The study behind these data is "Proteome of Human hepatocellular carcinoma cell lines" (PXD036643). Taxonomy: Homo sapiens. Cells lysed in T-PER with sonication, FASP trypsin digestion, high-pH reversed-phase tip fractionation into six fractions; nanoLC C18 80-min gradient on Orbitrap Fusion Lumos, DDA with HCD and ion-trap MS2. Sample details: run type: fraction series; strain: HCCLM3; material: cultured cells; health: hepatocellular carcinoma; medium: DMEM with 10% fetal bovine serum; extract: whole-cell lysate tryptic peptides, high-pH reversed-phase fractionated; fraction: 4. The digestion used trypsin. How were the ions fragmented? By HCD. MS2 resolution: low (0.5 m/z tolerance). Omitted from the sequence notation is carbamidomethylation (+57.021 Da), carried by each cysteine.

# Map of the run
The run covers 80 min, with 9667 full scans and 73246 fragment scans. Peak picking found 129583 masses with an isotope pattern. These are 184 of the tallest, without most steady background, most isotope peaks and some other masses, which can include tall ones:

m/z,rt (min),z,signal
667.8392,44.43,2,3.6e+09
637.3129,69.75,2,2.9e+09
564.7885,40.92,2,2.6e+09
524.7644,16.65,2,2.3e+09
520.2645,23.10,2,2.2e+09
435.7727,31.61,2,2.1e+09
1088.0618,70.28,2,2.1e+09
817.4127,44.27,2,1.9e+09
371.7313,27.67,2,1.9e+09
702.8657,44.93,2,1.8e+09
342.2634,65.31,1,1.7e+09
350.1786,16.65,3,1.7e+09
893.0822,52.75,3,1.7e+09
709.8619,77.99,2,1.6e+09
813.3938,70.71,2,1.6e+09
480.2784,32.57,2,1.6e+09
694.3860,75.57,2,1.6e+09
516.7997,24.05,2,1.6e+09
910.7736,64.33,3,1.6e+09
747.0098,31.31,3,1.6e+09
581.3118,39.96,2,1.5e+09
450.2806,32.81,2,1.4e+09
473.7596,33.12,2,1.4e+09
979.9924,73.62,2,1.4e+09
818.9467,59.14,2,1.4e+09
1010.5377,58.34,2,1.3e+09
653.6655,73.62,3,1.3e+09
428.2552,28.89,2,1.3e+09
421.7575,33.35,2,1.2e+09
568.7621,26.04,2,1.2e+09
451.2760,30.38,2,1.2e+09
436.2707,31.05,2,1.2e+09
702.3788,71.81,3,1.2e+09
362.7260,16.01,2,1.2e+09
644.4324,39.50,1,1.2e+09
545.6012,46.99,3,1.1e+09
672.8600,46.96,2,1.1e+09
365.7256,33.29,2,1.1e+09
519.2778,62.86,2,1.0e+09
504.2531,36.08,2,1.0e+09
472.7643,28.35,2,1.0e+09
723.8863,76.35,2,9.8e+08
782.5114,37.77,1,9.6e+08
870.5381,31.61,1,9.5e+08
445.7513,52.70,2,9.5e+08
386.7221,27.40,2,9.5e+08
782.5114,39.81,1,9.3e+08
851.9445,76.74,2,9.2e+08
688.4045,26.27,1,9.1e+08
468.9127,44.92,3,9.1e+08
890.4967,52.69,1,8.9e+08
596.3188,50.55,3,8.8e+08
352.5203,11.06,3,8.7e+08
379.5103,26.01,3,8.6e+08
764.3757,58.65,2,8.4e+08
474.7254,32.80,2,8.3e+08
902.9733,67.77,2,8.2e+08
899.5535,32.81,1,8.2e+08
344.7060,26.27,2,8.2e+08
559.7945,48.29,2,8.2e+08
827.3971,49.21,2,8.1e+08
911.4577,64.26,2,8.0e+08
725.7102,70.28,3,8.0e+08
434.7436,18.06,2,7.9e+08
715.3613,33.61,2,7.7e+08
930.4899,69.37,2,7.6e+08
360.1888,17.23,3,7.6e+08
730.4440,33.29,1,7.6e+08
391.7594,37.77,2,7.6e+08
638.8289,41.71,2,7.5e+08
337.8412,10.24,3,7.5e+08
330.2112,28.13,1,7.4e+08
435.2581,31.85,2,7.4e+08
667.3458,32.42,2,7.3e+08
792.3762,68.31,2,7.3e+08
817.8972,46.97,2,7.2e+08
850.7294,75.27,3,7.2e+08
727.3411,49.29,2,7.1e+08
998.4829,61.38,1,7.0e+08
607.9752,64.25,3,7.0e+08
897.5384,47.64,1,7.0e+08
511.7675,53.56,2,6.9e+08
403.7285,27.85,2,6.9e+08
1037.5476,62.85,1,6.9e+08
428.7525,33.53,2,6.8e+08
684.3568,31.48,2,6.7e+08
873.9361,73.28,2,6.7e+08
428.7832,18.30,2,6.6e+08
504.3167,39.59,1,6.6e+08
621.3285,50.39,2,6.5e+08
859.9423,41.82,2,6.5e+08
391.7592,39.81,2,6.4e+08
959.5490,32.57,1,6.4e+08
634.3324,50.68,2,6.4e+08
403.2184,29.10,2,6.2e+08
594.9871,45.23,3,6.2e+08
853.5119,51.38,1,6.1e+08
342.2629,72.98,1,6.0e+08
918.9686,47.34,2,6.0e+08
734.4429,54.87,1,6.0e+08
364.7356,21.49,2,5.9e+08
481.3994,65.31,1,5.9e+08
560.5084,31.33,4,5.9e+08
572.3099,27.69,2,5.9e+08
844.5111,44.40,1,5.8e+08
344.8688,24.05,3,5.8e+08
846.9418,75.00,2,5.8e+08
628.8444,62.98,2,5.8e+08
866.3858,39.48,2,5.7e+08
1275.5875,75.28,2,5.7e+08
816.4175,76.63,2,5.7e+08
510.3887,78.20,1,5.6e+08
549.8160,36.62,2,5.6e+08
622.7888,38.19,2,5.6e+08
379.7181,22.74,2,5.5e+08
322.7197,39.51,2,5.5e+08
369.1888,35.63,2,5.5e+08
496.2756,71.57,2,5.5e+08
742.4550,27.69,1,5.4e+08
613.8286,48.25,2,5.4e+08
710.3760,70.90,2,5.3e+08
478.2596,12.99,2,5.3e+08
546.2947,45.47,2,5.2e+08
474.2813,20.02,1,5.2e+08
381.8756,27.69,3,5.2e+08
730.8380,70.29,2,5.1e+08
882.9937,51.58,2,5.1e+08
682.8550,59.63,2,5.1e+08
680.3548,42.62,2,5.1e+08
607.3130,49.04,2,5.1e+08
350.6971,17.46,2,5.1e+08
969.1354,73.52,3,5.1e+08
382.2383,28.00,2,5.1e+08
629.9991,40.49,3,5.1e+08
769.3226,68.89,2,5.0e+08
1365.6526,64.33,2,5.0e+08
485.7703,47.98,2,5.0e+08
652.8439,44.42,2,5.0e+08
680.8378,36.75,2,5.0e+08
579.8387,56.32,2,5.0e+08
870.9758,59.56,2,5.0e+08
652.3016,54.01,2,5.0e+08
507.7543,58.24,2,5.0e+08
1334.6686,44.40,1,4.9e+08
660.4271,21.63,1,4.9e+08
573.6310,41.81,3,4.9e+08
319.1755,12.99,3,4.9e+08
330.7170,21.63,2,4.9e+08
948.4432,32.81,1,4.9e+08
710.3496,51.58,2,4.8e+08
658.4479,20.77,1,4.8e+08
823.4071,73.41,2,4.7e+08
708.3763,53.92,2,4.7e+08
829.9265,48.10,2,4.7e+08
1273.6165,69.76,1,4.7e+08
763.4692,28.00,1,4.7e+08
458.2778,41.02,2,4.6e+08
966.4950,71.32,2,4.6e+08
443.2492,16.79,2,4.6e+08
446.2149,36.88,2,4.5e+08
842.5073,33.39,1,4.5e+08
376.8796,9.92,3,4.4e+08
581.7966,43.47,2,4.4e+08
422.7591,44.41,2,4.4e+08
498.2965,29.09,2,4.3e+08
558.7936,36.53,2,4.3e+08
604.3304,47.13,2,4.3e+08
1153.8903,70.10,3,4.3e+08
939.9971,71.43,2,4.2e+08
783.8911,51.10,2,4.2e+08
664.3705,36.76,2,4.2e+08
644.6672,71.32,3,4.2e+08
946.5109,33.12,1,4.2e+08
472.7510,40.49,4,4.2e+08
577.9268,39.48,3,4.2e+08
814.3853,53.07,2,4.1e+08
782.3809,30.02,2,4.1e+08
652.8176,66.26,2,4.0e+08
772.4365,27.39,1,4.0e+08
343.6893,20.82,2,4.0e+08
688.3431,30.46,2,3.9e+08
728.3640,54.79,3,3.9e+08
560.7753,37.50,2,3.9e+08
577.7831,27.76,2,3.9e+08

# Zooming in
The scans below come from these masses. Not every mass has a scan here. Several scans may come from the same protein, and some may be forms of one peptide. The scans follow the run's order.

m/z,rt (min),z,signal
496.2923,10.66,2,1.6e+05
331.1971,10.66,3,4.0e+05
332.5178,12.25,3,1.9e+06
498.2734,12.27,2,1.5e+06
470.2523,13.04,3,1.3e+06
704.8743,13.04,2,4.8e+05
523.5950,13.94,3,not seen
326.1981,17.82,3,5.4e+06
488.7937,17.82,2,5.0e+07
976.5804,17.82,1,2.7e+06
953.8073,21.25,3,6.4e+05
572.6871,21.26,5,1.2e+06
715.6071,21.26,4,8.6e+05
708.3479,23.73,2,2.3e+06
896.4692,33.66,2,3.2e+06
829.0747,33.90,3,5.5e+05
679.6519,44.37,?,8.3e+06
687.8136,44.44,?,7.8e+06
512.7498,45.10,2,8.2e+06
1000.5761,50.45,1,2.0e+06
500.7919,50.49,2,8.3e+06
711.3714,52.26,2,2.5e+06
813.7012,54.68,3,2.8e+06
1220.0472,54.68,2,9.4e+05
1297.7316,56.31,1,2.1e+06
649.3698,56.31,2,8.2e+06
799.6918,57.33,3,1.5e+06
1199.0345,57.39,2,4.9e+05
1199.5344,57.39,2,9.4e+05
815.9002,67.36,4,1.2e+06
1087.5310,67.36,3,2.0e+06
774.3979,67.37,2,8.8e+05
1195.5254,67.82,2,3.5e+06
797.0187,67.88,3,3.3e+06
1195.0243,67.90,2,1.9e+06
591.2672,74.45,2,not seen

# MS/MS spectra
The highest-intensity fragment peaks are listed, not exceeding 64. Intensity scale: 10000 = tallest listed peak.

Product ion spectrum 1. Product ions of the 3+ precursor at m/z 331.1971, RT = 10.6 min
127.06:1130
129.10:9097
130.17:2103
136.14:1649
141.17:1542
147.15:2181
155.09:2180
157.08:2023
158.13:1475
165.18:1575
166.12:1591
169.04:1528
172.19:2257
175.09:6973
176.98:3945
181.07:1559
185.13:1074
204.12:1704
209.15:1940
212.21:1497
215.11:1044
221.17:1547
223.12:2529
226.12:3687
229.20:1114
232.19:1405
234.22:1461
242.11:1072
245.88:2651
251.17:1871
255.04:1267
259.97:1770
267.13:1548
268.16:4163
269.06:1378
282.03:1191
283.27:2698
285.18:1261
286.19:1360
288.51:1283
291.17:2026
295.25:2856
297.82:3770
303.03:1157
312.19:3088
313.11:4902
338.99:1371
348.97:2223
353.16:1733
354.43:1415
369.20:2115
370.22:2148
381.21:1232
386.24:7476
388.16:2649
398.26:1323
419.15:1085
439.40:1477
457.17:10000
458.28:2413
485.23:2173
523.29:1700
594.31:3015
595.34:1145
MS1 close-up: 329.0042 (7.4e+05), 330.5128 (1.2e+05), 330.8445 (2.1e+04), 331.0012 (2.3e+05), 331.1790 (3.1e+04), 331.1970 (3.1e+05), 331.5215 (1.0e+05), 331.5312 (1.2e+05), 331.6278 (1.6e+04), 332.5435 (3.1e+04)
Likeliest peptide: KGVLHAGPGR
P(correct): 99%
From: DENN domain-containing protein 11 (DENND11, A4D1U4)
Annotation:
175.09,y(1)+
232.19,y(2)+
386.24,y(4)+
457.17,y(5)+
229.20,y(5)++
594.31,y(6)+
297.82,y(6)++
354.43,y(7)++
285.18,b(3)+
398.26,b(4)+
268.16,b(5)++
458.28,y(5)+ 13C
595.34,y(6)+ 13C

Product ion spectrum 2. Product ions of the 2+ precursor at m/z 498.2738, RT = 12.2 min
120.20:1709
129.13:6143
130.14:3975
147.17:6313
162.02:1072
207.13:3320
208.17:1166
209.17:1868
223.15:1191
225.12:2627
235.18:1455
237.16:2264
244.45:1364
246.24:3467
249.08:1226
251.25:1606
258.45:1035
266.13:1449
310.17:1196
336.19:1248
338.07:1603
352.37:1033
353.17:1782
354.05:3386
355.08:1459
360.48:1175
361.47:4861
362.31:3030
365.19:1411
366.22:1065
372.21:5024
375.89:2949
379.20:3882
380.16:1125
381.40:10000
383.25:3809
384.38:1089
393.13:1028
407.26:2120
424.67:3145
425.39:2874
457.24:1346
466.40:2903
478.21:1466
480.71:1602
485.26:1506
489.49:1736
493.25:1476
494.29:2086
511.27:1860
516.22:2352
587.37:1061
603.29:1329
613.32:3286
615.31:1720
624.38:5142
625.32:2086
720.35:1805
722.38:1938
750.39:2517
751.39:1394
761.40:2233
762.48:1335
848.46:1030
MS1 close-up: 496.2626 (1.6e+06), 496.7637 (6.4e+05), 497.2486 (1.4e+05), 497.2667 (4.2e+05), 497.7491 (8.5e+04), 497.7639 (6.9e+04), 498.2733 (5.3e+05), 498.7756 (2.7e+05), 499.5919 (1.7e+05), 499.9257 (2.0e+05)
Likeliest peptide: FSHLQHVK
P(correct): 99%
From: Carbonic anhydrase 12 (CA12, O43570)
Annotation:
147.17,y(1)+
246.24,y(2)+
383.25,y(3)+
511.27,y(4)+
624.38,y(5)+
761.40,y(6)+
381.40,y(6)++
848.46,y(7)+
424.67,y(7)++
235.18,b(2)+
372.21,b(3)+
485.26,b(4)+
613.32,b(5)+
750.39,b(6)+
129.13,y(1)-H2O+
494.29,y(4)-NH3+
207.13,a(2)+
489.49,p-H2O++
384.38,y(3)+ 13C
625.32,y(5)+ 13C
751.39,b(6)+ 13C
762.48,y(6)+ 13C

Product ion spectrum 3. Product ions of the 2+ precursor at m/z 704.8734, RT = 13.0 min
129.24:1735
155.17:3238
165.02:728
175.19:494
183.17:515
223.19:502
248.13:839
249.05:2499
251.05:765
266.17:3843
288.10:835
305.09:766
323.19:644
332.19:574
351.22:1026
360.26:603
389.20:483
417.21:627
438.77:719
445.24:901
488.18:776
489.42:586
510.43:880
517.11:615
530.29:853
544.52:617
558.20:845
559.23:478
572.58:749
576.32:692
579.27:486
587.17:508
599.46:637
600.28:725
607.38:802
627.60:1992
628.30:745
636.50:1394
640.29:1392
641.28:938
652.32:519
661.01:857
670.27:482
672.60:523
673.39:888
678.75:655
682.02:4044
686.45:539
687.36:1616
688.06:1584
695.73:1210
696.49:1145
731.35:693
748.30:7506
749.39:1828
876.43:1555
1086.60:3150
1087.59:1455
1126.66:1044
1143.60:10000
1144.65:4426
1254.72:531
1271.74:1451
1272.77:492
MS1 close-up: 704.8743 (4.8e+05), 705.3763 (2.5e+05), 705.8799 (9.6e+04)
Likeliest peptide: HQGPIKPYQQGR
P(correct): 99%
From: Nuclear pore complex protein Nup153 (NUP153, P49790)
Annotation:
175.19,y(1)+
360.26,y(3)+
488.18,y(4)+
748.30,y(6)+
876.43,y(7)+
438.77,y(7)++
1086.60,y(9)+
1143.60,y(10)+
1271.74,y(11)+
636.50,y(11)++
266.17,b(2)+
323.19,b(3)+
731.35,y(6)-NH3+
1126.66,y(10)-NH3+
1254.72,y(11)-NH3+
248.13,b(2)-H2O+
249.05,b(2)-NH3+
305.09,b(3)-H2O+
695.73,p-H2O++
749.39,y(6)+ 13C
1087.59,y(9)+ 13C
1144.65,y(10)+ 13C
1272.77,y(11)+ 13C

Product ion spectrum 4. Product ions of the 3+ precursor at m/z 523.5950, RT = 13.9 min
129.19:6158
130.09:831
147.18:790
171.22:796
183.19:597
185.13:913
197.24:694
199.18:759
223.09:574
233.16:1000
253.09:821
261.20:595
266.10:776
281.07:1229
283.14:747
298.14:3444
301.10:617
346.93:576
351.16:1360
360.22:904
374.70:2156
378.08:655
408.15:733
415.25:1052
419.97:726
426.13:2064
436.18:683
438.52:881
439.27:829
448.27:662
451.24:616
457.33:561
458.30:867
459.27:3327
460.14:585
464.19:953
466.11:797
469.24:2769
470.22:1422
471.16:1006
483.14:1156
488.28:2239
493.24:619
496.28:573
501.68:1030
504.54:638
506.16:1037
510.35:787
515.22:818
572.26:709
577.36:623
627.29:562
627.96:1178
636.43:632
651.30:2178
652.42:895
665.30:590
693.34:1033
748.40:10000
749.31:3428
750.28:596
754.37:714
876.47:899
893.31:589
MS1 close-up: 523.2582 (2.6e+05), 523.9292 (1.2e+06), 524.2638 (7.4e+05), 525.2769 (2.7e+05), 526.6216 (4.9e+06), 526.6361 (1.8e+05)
Relative to scan 3, the neutral mass is about 160.03 Da heavier. The peaks in common include scan 3's y(3)+, y(4)+, y(6)+, y(7)+ and y(11)++. Moved by the same mass: that scan's b(2)+ to 426.13 (b(3)+ here), b(3)+ to 483.14 (b(4)+ here).
Likeliest peptide: CHQGPIKPYQQGR
P(correct): 99%
From: Nuclear pore complex protein Nup153 (NUP153, P49790)
Annotation:
360.22,y(3)+
488.28,y(4)+
651.30,y(5)+
748.40,y(6)+
374.70,y(6)++
876.47,y(7)+
572.26,y(10)++
636.43,y(11)++
298.14,b(2)+
426.13,b(3)+
483.14,b(4)+
693.34,b(6)+
408.15,b(3)-H2O+
652.42,y(5)+ 13C
749.31,y(6)+ 13C

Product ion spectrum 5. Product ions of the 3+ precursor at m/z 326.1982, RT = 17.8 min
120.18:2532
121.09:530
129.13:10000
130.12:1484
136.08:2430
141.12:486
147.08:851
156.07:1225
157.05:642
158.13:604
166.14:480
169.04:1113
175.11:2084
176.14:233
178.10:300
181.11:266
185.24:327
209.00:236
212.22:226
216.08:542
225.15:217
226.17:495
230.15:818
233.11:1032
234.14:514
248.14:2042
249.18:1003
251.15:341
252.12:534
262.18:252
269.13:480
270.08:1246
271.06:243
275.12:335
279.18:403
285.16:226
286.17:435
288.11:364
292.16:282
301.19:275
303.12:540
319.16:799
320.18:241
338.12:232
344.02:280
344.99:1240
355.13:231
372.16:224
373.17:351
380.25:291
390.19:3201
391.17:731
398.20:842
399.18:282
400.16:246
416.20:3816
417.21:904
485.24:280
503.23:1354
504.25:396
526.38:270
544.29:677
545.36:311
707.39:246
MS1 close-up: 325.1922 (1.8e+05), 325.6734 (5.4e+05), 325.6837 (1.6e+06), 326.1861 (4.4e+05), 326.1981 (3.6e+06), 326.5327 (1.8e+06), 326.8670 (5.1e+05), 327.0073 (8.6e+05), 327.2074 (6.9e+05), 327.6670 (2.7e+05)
Likeliest peptide: GVIYKPATK
P(correct): 99%
From: Carbonic anhydrase 12 (CA12, O43570)
Annotation:
147.08,y(1)+
248.14,y(2)+
319.16,y(3)+
416.20,y(4)+
707.39,y(6)+
270.08,b(3)+
230.15,y(2)-H2O+
398.20,y(4)-H2O+
252.12,b(3)-H2O+
129.13,a(2)+ or y(1)-H2O+
136.08,immonium Y
417.21,y(4)+ 13C

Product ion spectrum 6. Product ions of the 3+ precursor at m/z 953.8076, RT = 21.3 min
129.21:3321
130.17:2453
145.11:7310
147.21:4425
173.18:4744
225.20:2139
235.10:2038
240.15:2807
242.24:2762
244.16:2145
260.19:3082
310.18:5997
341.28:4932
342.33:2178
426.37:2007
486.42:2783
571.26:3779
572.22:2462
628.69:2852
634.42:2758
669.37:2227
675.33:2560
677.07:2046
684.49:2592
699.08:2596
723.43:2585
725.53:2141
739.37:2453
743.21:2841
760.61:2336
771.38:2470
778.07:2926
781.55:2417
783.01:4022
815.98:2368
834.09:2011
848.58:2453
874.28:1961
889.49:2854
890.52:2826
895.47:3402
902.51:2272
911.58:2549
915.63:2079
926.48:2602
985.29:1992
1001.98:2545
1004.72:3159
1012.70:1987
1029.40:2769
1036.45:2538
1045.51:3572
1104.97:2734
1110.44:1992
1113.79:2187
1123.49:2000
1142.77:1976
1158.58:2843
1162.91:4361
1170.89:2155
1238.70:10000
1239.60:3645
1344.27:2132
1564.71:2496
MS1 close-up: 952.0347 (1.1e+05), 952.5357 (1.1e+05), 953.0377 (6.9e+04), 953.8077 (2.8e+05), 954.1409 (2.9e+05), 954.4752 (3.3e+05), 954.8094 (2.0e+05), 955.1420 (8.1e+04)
Likeliest peptide: TASSTADHSATQHPTQPHRPSQLIYK
P(correct): 99%
From: Zinc finger protein 592 (ZNF592, Q92610)
Annotation:
147.21,y(1)+
310.18,y(2)+
848.58,y(7)+
1004.72,y(8)+
1238.70,y(10)+
783.01,y(13)++
915.63,y(15)++
1001.98,y(17)++
1045.51,y(18)++
1113.79,y(19)++
1344.27,y(24)++
173.18,b(2)+
260.19,b(3)+
634.42,b(7)+
771.38,b(8)+
1158.58,b(12)+
1162.91,b(22)++
129.21,y(1)-H2O+
242.24,b(3)-H2O+
145.11,a(2)+
1239.60,y(10)+ 13C

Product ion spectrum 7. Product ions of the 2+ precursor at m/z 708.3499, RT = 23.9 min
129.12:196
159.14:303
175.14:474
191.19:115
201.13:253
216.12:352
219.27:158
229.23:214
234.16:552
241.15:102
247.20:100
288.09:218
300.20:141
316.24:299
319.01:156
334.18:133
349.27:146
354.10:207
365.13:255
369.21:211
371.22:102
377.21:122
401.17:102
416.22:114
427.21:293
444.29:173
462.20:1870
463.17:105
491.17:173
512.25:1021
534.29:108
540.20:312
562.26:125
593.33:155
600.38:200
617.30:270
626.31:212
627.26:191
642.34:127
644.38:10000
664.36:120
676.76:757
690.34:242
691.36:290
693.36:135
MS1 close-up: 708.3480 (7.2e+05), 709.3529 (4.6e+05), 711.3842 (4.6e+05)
Likeliest peptide: unassigned

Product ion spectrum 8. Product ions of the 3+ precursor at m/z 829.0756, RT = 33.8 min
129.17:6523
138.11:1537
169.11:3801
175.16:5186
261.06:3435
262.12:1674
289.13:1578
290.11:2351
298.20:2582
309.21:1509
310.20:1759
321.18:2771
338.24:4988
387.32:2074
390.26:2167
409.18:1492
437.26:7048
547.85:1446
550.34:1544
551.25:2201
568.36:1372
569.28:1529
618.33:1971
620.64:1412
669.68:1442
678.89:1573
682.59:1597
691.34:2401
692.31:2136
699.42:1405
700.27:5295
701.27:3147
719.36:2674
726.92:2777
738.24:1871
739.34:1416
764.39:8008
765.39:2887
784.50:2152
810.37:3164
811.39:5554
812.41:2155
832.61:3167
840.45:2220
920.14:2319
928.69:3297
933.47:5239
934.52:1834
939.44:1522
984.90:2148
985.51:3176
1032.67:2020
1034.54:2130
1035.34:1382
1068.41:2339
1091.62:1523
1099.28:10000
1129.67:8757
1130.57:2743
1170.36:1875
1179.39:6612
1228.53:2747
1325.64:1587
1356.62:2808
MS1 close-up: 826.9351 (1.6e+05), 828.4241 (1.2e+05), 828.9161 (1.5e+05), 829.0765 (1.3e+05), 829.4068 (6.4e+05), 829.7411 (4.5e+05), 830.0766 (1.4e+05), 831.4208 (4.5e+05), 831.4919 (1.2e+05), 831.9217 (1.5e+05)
Likeliest peptide: no reliable match

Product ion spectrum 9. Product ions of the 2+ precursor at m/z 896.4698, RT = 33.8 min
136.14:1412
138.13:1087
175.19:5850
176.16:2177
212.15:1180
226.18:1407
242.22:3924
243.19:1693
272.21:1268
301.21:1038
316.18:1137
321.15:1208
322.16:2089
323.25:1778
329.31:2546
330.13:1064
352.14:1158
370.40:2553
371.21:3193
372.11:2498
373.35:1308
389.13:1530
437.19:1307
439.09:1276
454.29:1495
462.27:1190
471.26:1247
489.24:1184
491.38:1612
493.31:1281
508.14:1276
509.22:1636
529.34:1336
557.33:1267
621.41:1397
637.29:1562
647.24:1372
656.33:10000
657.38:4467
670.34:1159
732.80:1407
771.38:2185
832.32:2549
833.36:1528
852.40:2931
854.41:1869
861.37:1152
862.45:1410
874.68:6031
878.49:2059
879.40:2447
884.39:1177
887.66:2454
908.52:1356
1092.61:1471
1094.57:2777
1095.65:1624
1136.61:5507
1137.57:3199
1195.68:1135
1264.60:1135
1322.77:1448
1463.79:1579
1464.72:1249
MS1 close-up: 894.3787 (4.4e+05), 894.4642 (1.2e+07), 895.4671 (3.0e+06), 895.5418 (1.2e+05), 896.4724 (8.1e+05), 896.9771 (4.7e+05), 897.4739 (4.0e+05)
Likeliest peptide: TARPGGGTPLLN(deam)GAGPGAAR
P(correct): 80%
Also possible: something else [20%]
From: H(+)/Cl(-) exchange transporter 7 (CLCN7, P51798), if the peptide is right
Annotation:
175.19,y(1)+
471.26,y(5)+
656.33,y(8)+
771.38,y(9)+
884.39,y(10)+
1094.57,y(12)+
1195.68,y(13)+
1463.79,y(17)+
329.31,b(3)+
908.52,b(10)+
1136.61,b(12)+
1264.60,b(14)+
454.29,y(5)-NH3+
301.21,a(3)+
670.34,a(8)+
887.66,p-H2O++
657.38,y(8)+ 13C
1095.65,y(12)+ 13C
1137.57,b(12)+ 13C
1464.72,y(17)+ 13C

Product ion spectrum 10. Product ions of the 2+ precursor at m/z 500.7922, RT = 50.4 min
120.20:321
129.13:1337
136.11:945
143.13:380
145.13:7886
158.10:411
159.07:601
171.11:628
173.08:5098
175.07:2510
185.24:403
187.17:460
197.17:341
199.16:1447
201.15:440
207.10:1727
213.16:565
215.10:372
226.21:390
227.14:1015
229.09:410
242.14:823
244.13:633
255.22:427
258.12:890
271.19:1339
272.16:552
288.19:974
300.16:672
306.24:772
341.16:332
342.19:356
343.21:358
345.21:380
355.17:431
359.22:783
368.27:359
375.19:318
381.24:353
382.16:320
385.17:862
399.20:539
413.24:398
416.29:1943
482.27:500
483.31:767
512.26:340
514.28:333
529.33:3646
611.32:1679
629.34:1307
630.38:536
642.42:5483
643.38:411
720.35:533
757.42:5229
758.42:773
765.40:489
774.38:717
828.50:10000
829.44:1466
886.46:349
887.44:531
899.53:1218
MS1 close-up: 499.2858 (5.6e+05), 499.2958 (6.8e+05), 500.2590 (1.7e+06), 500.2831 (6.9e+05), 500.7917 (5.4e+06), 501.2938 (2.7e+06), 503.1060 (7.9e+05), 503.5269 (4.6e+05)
Likeliest peptide: TAADLLQIR
P(correct): 99%
From: Probable phospholipid-transporting ATPase IIA (ATP9A, O75110)
Annotation:
175.07,y(1)+
288.19,y(2)+
416.29,y(3)+
529.33,y(4)+
642.42,y(5)+
757.42,y(6)+
828.50,y(7)+
899.53,y(8)+
173.08,b(2)+
244.13,b(3)+
359.22,b(4)+
158.10,y(1)-NH3+
271.19,y(2)-NH3+
399.20,y(3)-NH3+
512.26,y(4)-NH3+
226.21,b(3)-H2O+
227.14,b(3)-NH3+
341.16,b(4)-H2O+
145.13,a(2)+
643.38,y(5)+ 13C
758.42,y(6)+ 13C
829.44,y(7)+ 13C

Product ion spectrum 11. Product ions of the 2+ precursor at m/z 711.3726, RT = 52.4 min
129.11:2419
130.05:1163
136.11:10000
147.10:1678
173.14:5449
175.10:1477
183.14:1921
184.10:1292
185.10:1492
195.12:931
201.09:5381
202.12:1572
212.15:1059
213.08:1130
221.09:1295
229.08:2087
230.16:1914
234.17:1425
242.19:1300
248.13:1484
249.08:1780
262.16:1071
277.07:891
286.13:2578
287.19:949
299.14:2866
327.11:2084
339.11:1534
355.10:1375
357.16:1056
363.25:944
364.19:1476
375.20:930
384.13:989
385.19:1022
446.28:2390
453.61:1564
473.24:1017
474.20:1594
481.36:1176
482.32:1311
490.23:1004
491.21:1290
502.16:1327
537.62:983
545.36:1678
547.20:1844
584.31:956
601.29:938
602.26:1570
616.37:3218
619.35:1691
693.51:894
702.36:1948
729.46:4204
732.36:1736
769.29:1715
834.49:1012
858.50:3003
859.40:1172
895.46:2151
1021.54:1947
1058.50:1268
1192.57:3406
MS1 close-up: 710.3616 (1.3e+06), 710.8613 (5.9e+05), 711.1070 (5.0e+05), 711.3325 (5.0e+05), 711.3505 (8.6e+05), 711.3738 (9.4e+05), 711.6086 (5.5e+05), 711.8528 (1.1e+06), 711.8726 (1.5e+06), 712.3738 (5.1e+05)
Likeliest peptide: QTGNYELAVALSR
P(correct): 99%
From: Dolichyl-diphosphooligosaccharide--protein glycosyltransferase 48 kDa subunit (DDOST, P39656)
Annotation:
175.10,y(1)+
262.16,y(2)+
375.20,y(3)+
446.28,y(4)+
545.36,y(5)+
616.37,y(6)+
729.46,y(7)+
858.50,y(8)+
1021.54,y(9)+
1192.57,y(11)+
230.16,b(2)+
212.15,b(2)-H2O+
213.08,b(2)-NH3+
384.13,b(4)-NH3+
547.20,b(5)-NH3+
702.36,p-H2O++
136.11,immonium Y

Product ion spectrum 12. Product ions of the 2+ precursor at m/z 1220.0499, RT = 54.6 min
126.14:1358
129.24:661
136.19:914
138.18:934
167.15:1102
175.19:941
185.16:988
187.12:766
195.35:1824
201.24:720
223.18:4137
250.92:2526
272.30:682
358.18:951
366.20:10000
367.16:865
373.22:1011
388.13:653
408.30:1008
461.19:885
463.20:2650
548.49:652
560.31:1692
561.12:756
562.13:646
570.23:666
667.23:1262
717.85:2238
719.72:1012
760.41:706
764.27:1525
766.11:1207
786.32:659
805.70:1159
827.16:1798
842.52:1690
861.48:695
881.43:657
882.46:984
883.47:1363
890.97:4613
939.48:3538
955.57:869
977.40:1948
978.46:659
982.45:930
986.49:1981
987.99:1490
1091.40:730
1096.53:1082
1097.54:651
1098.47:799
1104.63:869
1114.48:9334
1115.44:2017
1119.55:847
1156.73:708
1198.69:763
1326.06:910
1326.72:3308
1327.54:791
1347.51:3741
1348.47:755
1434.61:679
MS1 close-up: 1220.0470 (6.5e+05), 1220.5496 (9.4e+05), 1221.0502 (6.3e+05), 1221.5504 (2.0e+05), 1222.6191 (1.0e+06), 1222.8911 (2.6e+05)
Likeliest peptide: SYDVPPPPMEPDHPFYSNISK with a sodium ion in place of a proton (+21.982 Da); the site is not settled
P(correct): 90%
From: Phosphoglycerate mutase 1 (PGAM1, P18669) (or a close relative)
Annotation:
461.19,y(4)+
548.49,y(5)+
955.57,y(8)+
1326.72,y(11)+
842.52,y(14)++
890.97,y(15)++
939.48,y(16)++
987.99,y(17)++
250.92,b(2)+
366.20,b(3)+
1347.51,b(12)+
129.24,y(1)-H2O+
223.18,a(2)+
136.19,immonium Y
367.16,b(3)+ 13C
1327.54,y(11)+ 13C
1348.47,b(12)+ 13C

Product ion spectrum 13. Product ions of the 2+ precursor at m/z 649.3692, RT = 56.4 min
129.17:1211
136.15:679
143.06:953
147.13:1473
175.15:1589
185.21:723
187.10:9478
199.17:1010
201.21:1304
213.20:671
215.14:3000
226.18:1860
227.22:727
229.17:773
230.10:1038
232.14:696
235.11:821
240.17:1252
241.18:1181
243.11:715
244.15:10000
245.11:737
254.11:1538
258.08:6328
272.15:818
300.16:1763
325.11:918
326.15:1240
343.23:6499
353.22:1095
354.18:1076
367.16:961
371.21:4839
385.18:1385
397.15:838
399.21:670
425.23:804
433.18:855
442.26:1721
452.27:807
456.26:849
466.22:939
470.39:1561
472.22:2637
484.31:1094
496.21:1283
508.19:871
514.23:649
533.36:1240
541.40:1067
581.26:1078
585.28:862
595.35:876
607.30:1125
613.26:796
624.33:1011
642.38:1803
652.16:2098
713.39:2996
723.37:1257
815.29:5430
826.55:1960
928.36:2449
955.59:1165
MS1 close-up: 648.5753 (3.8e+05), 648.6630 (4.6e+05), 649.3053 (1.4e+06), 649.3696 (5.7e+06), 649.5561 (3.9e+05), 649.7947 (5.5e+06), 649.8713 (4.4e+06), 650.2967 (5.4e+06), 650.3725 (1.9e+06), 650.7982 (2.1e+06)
Likeliest peptide: VTAAELQTLAPAI
P(correct): 99%
From: Endothelin-converting enzyme 1 (ECE1, P42892)
Annotation:
300.16,y(3)+
371.21,y(4)+
484.31,y(5)+
826.55,y(8)+
955.59,y(9)+
201.21,b(2)+
272.15,b(3)+
343.23,b(4)+
472.22,b(5)+
185.21,y(2)-H2O+
353.22,y(4)-H2O+
466.22,y(5)-H2O+
254.11,b(3)-H2O+
325.11,b(4)-H2O+
244.15,a(3)+
585.28,b(6)+ or y(6)+
713.39,y(7)+ or b(7)+

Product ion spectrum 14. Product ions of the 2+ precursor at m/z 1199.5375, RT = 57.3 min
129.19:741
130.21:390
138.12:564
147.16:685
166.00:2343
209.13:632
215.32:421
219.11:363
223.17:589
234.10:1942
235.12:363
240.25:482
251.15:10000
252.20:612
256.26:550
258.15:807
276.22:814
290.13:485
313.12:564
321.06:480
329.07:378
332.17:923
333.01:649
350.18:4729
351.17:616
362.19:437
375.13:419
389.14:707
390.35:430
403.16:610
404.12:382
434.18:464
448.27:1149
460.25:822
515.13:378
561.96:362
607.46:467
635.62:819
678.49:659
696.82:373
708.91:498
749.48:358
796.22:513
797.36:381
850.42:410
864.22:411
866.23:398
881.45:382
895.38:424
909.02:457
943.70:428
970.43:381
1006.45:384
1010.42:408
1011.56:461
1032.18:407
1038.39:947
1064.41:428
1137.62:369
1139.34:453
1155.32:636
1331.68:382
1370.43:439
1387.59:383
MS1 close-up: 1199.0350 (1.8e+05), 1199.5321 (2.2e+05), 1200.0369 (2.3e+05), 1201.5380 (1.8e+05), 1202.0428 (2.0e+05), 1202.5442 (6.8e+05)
Likeliest peptide: IHVPASGYCCLECGDAFALEK isolated at M+1
P(correct): 99%
From: Zinc finger protein 592 (ZNF592, Q92610)
Annotation:
147.16,y(1)+
276.22,y(2)+
389.14,y(3)+
460.25,y(4)+
607.46,y(5)+
678.49,y(6)+
850.42,y(8)+
1010.42,y(9)+
251.15,b(2)+
350.18,b(3)+
1387.59,b(12)+
129.19,y(1)-H2O+
258.15,y(2)-H2O+
234.10,b(2)-NH3+
332.17,b(3)-H2O+
223.17,a(2)+
351.17,b(3)+ 13C

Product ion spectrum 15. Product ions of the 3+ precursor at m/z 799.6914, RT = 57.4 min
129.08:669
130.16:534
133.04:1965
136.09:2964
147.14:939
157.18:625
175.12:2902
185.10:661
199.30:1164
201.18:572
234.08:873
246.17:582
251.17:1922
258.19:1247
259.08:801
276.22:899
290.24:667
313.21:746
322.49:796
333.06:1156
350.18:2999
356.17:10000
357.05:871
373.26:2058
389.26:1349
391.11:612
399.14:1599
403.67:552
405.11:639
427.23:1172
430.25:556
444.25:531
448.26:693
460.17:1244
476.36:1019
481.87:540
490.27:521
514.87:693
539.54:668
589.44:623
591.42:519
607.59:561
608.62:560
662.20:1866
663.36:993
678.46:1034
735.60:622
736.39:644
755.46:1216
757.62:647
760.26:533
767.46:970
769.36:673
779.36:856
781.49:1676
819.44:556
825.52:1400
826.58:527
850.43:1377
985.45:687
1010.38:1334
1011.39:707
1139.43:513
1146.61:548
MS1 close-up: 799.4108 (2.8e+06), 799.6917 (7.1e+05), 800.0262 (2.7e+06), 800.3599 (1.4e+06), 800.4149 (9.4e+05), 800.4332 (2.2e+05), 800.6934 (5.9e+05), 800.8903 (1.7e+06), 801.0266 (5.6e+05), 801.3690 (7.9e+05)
Likeliest peptide: IHVPASGYCCLECGDAFALEK
P(correct): 99%
From: Zinc finger protein 592 (ZNF592, Q92610)
Annotation:
147.14,y(1)+
276.22,y(2)+
389.26,y(3)+
460.17,y(4)+
678.46,y(6)+
850.43,y(8)+
1010.38,y(9)+
1139.43,y(10)+
251.17,b(2)+
350.18,b(3)+
662.20,b(7)+
825.52,b(8)+
985.45,b(9)+
129.08,y(1)-H2O+
258.19,y(2)-H2O+
589.44,y(5)-H2O+
136.09,immonium Y
663.36,b(7)+ 13C
826.58,b(8)+ 13C
1011.39,y(9)+ 13C

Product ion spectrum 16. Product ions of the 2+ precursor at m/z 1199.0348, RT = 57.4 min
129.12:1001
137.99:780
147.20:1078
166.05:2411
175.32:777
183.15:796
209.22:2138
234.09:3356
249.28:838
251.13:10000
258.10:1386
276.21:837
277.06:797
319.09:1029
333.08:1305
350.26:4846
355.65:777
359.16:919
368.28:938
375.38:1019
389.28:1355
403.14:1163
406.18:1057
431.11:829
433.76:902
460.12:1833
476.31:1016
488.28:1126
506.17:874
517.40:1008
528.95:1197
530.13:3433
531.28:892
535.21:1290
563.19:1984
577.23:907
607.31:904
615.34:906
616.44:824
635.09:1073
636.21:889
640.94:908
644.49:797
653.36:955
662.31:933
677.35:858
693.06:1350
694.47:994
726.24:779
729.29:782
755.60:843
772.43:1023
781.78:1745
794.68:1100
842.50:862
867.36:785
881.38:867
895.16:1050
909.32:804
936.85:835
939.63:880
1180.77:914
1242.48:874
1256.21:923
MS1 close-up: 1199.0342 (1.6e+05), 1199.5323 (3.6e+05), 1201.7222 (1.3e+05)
Same neutral mass as scan 15, in a different charge state and at about the same time. The peaks in common include that scan's b(2)+, b(3)+, b(7)+, y(1)+, y(2)+, y(3)+ and y(4)+.
Likeliest peptide: IHVPASGYCCLECGDAFALEK
P(correct): 90%
From: Zinc finger protein 592 (ZNF592, Q92610)
Annotation:
147.20,y(1)+
276.21,y(2)+
389.28,y(3)+
460.12,y(4)+
607.31,y(5)+
251.13,b(2)+
350.26,b(3)+
662.31,b(7)+
129.12,y(1)-H2O+
258.10,y(2)-H2O+
644.49,b(7)-H2O+

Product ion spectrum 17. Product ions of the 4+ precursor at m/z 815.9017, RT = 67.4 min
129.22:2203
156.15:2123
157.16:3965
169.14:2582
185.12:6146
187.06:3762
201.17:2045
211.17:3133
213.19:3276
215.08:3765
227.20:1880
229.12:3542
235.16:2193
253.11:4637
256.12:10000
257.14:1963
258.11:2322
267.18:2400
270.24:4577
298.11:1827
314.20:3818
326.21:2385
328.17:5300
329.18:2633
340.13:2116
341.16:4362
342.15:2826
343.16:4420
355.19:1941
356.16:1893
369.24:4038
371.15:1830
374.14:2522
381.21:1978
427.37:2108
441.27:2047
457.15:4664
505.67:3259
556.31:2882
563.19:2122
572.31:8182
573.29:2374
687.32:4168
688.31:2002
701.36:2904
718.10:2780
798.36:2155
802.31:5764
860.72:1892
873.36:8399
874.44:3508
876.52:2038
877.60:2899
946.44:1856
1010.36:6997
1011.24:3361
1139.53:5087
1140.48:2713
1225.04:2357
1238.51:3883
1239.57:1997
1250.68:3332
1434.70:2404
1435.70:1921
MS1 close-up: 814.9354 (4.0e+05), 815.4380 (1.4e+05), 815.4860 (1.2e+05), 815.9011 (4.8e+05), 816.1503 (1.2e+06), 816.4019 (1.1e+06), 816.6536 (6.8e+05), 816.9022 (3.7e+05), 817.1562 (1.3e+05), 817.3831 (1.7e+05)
Likeliest peptide: VGVIVDVLSDTASNHNGFPVVEHADDTQPAR isolated at M+1
P(correct): 45%
Also possible: VGVIVDVLSDTASNHN(deam)GFPVVEHADDTQPAR [40%]; something else [15%]
From: H(+)/Cl(-) exchange transporter 7 (CLCN7, P51798)
Annotation (first sequence):
343.16,y(3)+
572.31,y(5)+
687.32,y(6)+
802.31,y(7)+
873.36,y(8)+
1010.36,y(9)+
505.67,y(9)++
1139.53,y(10)+
1238.51,y(11)+
1434.70,y(13)+
718.10,y(13)++
256.12,b(3)+
369.24,b(4)+
229.12,y(2)-NH3+
326.21,y(3)-NH3+
157.16,b(2)+ or y(1)-H2O+
573.29,y(5)+ 13C
688.31,y(6)+ 13C
874.44,y(8)+ 13C
1011.24,y(9)+ 13C
1140.48,y(10)+ 13C
1239.57,y(11)+ 13C
1435.70,y(13)+ 13C

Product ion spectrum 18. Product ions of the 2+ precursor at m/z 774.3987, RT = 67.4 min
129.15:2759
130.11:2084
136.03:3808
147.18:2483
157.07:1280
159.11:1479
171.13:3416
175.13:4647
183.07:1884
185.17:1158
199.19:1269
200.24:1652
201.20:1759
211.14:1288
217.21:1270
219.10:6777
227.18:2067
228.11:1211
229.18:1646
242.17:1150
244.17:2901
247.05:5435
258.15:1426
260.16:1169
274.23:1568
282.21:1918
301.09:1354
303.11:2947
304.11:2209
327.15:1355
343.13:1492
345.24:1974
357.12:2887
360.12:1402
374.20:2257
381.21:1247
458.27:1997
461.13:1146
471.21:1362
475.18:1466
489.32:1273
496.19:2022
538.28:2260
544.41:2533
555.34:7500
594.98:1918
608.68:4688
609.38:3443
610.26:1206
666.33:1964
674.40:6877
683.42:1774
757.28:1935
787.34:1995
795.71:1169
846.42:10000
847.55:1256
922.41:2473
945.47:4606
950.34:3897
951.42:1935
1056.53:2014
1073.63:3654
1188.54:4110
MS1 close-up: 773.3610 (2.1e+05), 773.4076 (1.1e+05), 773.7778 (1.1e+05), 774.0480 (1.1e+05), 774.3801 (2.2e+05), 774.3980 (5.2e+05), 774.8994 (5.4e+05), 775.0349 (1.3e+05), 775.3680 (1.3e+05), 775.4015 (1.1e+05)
Likeliest peptide: DMLDQVYQPLAVR
P(correct): 99%
From: Transport and Golgi organization protein 6 homolog (TANGO6, Q9C0B7)
Annotation:
175.13,y(1)+
274.23,y(2)+
345.24,y(3)+
458.27,y(4)+
555.34,y(5)+
683.42,y(6)+
846.42,y(7)+
945.47,y(8)+
1073.63,y(9)+
1188.54,y(10)+
594.98,y(10)++
247.05,b(2)+
360.12,b(3)+
475.18,b(4)+
157.07,y(1)-H2O+
327.15,y(3)-H2O+
538.28,y(5)-NH3+
666.33,y(6)-NH3+
1056.53,y(9)-NH3+
219.10,a(2)+
136.03,immonium Y
847.55,y(7)+ 13C

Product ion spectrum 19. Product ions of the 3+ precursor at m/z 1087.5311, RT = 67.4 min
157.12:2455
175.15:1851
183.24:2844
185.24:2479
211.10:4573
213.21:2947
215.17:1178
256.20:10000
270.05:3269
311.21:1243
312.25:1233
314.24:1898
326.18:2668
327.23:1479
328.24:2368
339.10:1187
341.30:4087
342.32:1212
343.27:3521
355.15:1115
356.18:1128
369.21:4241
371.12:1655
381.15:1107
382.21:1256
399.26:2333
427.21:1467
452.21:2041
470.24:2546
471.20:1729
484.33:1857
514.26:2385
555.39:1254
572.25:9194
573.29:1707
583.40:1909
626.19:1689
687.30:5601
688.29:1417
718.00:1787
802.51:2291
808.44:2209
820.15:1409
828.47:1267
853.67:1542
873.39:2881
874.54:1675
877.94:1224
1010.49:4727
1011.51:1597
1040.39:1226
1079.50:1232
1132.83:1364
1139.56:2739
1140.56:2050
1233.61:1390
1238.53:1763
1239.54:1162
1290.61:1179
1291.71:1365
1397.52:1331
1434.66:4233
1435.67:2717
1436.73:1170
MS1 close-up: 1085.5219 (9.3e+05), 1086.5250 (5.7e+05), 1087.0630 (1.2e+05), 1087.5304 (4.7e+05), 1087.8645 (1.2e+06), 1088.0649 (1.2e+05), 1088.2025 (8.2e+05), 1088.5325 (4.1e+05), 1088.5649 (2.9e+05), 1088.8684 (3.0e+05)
Likeliest peptide: VGVIVDVLSDTASNHN(deam)GFPVVEHADDTQPAR
P(correct): 85%
Also possible: VGVIVDVLSDTASN(deam)HNGFPVVEHADDTQPAR [15%]
The fragments leave the site open.
From: H(+)/Cl(-) exchange transporter 7 (CLCN7, P51798)
Annotation (first sequence):
175.15,y(1)+
343.27,y(3)+
572.25,y(5)+
687.30,y(6)+
802.51,y(7)+
873.39,y(8)+
1010.49,y(9)+
1139.56,y(10)+
1238.53,y(11)+
1434.66,y(13)+
718.00,y(13)++
820.15,y(15)++
1132.83,y(21)++
1233.61,y(23)++
1397.52,y(26)++
157.12,b(2)+
256.20,b(3)+
369.21,b(4)+
583.40,b(6)+
326.18,y(3)-NH3+
341.30,a(4)+
555.39,a(6)+ or y(5)-NH3+
573.29,y(5)+ 13C
688.29,y(6)+ 13C
874.54,y(8)+ 13C
1011.51,y(9)+ 13C
1140.56,y(10)+ 13C
1239.54,y(11)+ 13C
1435.67,y(13)+ 13C

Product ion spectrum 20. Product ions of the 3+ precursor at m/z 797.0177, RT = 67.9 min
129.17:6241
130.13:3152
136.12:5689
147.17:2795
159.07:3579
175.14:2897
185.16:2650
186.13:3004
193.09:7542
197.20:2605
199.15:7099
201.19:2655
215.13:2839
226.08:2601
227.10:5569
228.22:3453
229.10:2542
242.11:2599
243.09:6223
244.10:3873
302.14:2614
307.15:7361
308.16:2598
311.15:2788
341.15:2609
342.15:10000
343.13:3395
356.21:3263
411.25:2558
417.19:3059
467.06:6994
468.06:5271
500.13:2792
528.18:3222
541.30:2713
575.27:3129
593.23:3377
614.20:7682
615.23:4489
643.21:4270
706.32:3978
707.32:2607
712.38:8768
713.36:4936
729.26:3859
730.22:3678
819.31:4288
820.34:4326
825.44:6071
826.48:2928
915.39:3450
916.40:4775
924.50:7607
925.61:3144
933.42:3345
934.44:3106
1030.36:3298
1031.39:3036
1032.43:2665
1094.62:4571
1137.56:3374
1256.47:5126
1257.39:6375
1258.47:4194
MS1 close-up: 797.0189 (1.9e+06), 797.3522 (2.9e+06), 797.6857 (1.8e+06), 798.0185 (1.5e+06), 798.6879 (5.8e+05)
Likeliest peptide: GYDKELLNVTPEDWDFCCK
P(correct): 99%
From: 5'-nucleotidase domain-containing protein 1 (NT5DC1, Q5TFE4)
Annotation:
147.17,y(1)+
307.15,y(2)+
467.06,y(3)+
614.20,y(4)+
729.26,y(5)+
915.39,y(6)+
1030.36,y(7)+
1256.47,y(9)+
593.23,b(5)+
706.32,b(6)+
819.31,b(7)+
933.42,b(8)+
193.09,a(2)+
136.12,immonium Y
159.07,immonium W

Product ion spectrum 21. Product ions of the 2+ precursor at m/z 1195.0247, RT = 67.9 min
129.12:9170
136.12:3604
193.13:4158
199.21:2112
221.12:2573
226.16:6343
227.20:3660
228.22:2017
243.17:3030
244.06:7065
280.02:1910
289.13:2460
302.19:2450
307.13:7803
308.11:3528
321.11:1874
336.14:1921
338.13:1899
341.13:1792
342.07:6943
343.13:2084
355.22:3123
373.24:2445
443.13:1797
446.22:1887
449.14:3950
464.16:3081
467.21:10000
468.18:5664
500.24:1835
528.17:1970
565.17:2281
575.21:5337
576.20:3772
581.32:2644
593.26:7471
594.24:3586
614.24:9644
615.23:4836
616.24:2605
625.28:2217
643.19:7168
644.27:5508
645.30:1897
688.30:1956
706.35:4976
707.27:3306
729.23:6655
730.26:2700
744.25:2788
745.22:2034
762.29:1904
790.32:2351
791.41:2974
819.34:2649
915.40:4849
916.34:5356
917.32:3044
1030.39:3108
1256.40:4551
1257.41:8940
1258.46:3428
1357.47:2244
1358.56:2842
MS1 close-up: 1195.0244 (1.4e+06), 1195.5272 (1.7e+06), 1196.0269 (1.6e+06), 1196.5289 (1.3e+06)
Same neutral mass as scan 20, in a different charge state and at about the same time. Shared peaks include scan 20's b(7)+, y(2)+, y(3)+, y(4)+, y(5)+, y(6)+, y(7)+ and y(9)+.
Likeliest peptide: GYDKELLNVTPEDWDFCCK
P(correct): 99%
From: 5'-nucleotidase domain-containing protein 1 (NT5DC1, Q5TFE4)
Annotation:
307.13,y(2)+
467.21,y(3)+
614.24,y(4)+
729.23,y(5)+
915.40,y(6)+
1030.39,y(7)+
1256.40,y(9)+
1357.47,y(10)+
221.12,b(2)+
336.14,b(3)+
464.16,b(4)+
593.26,b(5)+
706.35,b(6)+
819.34,b(7)+
129.12,y(1)-H2O+
289.13,y(2)-H2O+
449.14,y(3)-H2O+
446.22,b(4)-H2O+
575.21,b(5)-H2O+
688.30,b(6)-H2O+
916.34,b(8)-NH3+
193.13,a(2)+
565.17,a(5)+
791.41,a(7)+
136.12,immonium Y
594.24,b(5)+ 13C
615.23,y(4)+ 13C
730.26,y(5)+ 13C
917.32,b(8)-NH3+ 13C

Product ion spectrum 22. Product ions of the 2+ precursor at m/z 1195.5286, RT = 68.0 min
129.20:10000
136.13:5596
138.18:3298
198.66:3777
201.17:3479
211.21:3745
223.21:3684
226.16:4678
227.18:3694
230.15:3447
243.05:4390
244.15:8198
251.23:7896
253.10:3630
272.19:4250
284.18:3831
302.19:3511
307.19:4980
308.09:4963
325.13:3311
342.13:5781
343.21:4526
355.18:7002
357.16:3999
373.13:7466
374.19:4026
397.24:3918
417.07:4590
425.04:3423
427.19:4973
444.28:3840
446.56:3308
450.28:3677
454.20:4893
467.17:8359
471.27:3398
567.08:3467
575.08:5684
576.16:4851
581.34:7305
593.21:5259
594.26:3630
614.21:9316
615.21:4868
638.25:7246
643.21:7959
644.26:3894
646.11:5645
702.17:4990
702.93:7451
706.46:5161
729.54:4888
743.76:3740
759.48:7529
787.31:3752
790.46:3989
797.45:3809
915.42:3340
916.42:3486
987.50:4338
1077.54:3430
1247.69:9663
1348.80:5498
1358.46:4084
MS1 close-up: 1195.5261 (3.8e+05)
Likeliest peptide: GYDKELLNVTPEDWDFCCK isolated at M+1
P(correct): 90%
From: 5'-nucleotidase domain-containing protein 1 (NT5DC1, Q5TFE4)
Annotation:
307.19,y(2)+
467.17,y(3)+
614.21,y(4)+
593.21,b(5)+
706.46,b(6)+
916.42,b(8)-NH3+
915.42,y(6)+ or b(8)-H2O+
136.13,immonium Y
615.21,y(4)+ 13C

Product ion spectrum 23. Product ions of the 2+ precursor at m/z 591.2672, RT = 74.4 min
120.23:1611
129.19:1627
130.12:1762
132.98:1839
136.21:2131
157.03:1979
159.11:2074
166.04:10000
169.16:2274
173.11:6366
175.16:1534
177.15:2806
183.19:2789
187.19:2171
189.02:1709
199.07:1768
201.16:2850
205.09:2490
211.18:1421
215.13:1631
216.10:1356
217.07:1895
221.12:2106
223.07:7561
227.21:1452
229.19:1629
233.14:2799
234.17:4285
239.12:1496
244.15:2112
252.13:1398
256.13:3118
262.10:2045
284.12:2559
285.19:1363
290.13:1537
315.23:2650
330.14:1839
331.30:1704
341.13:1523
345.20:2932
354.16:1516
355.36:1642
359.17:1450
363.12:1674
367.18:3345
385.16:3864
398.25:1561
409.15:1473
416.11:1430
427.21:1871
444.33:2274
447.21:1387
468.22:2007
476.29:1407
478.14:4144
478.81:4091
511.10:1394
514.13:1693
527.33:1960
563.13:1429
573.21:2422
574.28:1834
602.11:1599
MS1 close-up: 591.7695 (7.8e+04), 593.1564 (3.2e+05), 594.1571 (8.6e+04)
Likeliest peptide: TVNEPWTMGF
P(correct): 99%
From: Cap-specific mRNA (nucleoside-2'-O-)-methyltransferase 1 (CMTR1, Q8N1G2)
Annotation:
166.04,y(1)+
223.07,y(2)+
354.16,y(3)+
201.16,b(2)+
315.23,b(3)+
444.33,b(4)+
205.09,y(2)-H2O+
183.19,b(2)-H2O+
427.21,b(4)-NH3+
173.11,a(2)+
120.23,immonium F
159.11,immonium W

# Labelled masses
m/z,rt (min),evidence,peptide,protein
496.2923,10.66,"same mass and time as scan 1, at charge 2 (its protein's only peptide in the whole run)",KGVLHAGPGR,DENND11 (rests on one peptide)
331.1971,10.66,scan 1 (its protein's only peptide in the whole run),KGVLHAGPGR,DENND11 (rests on one peptide)
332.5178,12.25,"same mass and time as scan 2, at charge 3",FSHLQHVK,CA12
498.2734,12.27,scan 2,FSHLQHVK,CA12
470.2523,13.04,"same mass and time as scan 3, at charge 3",HQGPIKPYQQGR,NUP153
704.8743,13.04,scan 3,HQGPIKPYQQGR,NUP153
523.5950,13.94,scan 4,CHQGPIKPYQQGR,NUP153
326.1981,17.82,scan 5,GVIYKPATK,CA12
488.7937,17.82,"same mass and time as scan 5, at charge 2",GVIYKPATK,CA12
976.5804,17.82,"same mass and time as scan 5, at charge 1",GVIYKPATK,CA12
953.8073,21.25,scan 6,TASSTADHSATQHPTQPHRPSQLIYK,ZNF592
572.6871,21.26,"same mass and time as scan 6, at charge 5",TASSTADHSATQHPTQPHRPSQLIYK,ZNF592
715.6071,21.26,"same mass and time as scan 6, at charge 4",TASSTADHSATQHPTQPHRPSQLIYK,ZNF592
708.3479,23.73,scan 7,unknown,-
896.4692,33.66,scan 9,TARPGGGTPLLN(deam)GAGPGAAR (uncertain),"CLCN7, if the peptide is right"
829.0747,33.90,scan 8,unknown,-
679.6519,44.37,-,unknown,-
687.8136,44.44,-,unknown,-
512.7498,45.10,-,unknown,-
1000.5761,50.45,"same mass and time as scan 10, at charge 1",TAADLLQIR,ATP9A
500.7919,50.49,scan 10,TAADLLQIR,ATP9A
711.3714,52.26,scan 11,QTGNYELAVALSR,DDOST
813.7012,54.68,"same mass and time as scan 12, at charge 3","SYDVPPPPMEPDHPFYSNISK, carrying a sodium ion in place of a proton (+21.982 Da) at an undetermined site",PGAM1 (or a close relative)
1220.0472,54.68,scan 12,"SYDVPPPPMEPDHPFYSNISK plus a sodium ion in place of a proton (+21.982 Da), site not determined",PGAM1 (or a close relative)
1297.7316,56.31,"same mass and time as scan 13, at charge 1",VTAAELQTLAPAI,ECE1
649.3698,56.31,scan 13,VTAAELQTLAPAI,ECE1
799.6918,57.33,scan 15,IHVPASGYCCLECGDAFALEK,ZNF592
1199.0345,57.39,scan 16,IHVPASGYCCLECGDAFALEK,ZNF592
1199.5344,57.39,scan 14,IHVPASGYCCLECGDAFALEK isolated at M+1,ZNF592
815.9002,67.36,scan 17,VGVIVDVLSDTASNHNGFPVVEHADDTQPAR isolated at M+1 (modification uncertain),CLCN7
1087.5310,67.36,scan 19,VGVIVDVLSDTASNHN(deam)GFPVVEHADDTQPAR (site uncertain),CLCN7
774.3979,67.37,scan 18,DMLDQVYQPLAVR,TANGO6
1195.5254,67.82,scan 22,GYDKELLNVTPEDWDFCCK isolated at M+1,NT5DC1
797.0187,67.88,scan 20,GYDKELLNVTPEDWDFCCK,NT5DC1
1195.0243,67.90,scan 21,GYDKELLNVTPEDWDFCCK,NT5DC1
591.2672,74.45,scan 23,TVNEPWTMGF,CMTR1

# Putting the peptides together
- Scans 2 and 5: 2 peptides of Carbonic anhydrase 12 (CA12, O43570). These scans cover residues 187-194 and 339-347 of its 354 residues.
- Scans 3 and 4: 2 peptides of Nuclear pore complex protein Nup153 (NUP153, P49790). These scans cover residues 21-33 of its 1475 residues.
- Scans 6, 14, 15 and 16: 2 peptides of Zinc finger protein 592 (ZNF592, Q92610). These scans cover residues 580-600 and 838-863 of its 1267 residues.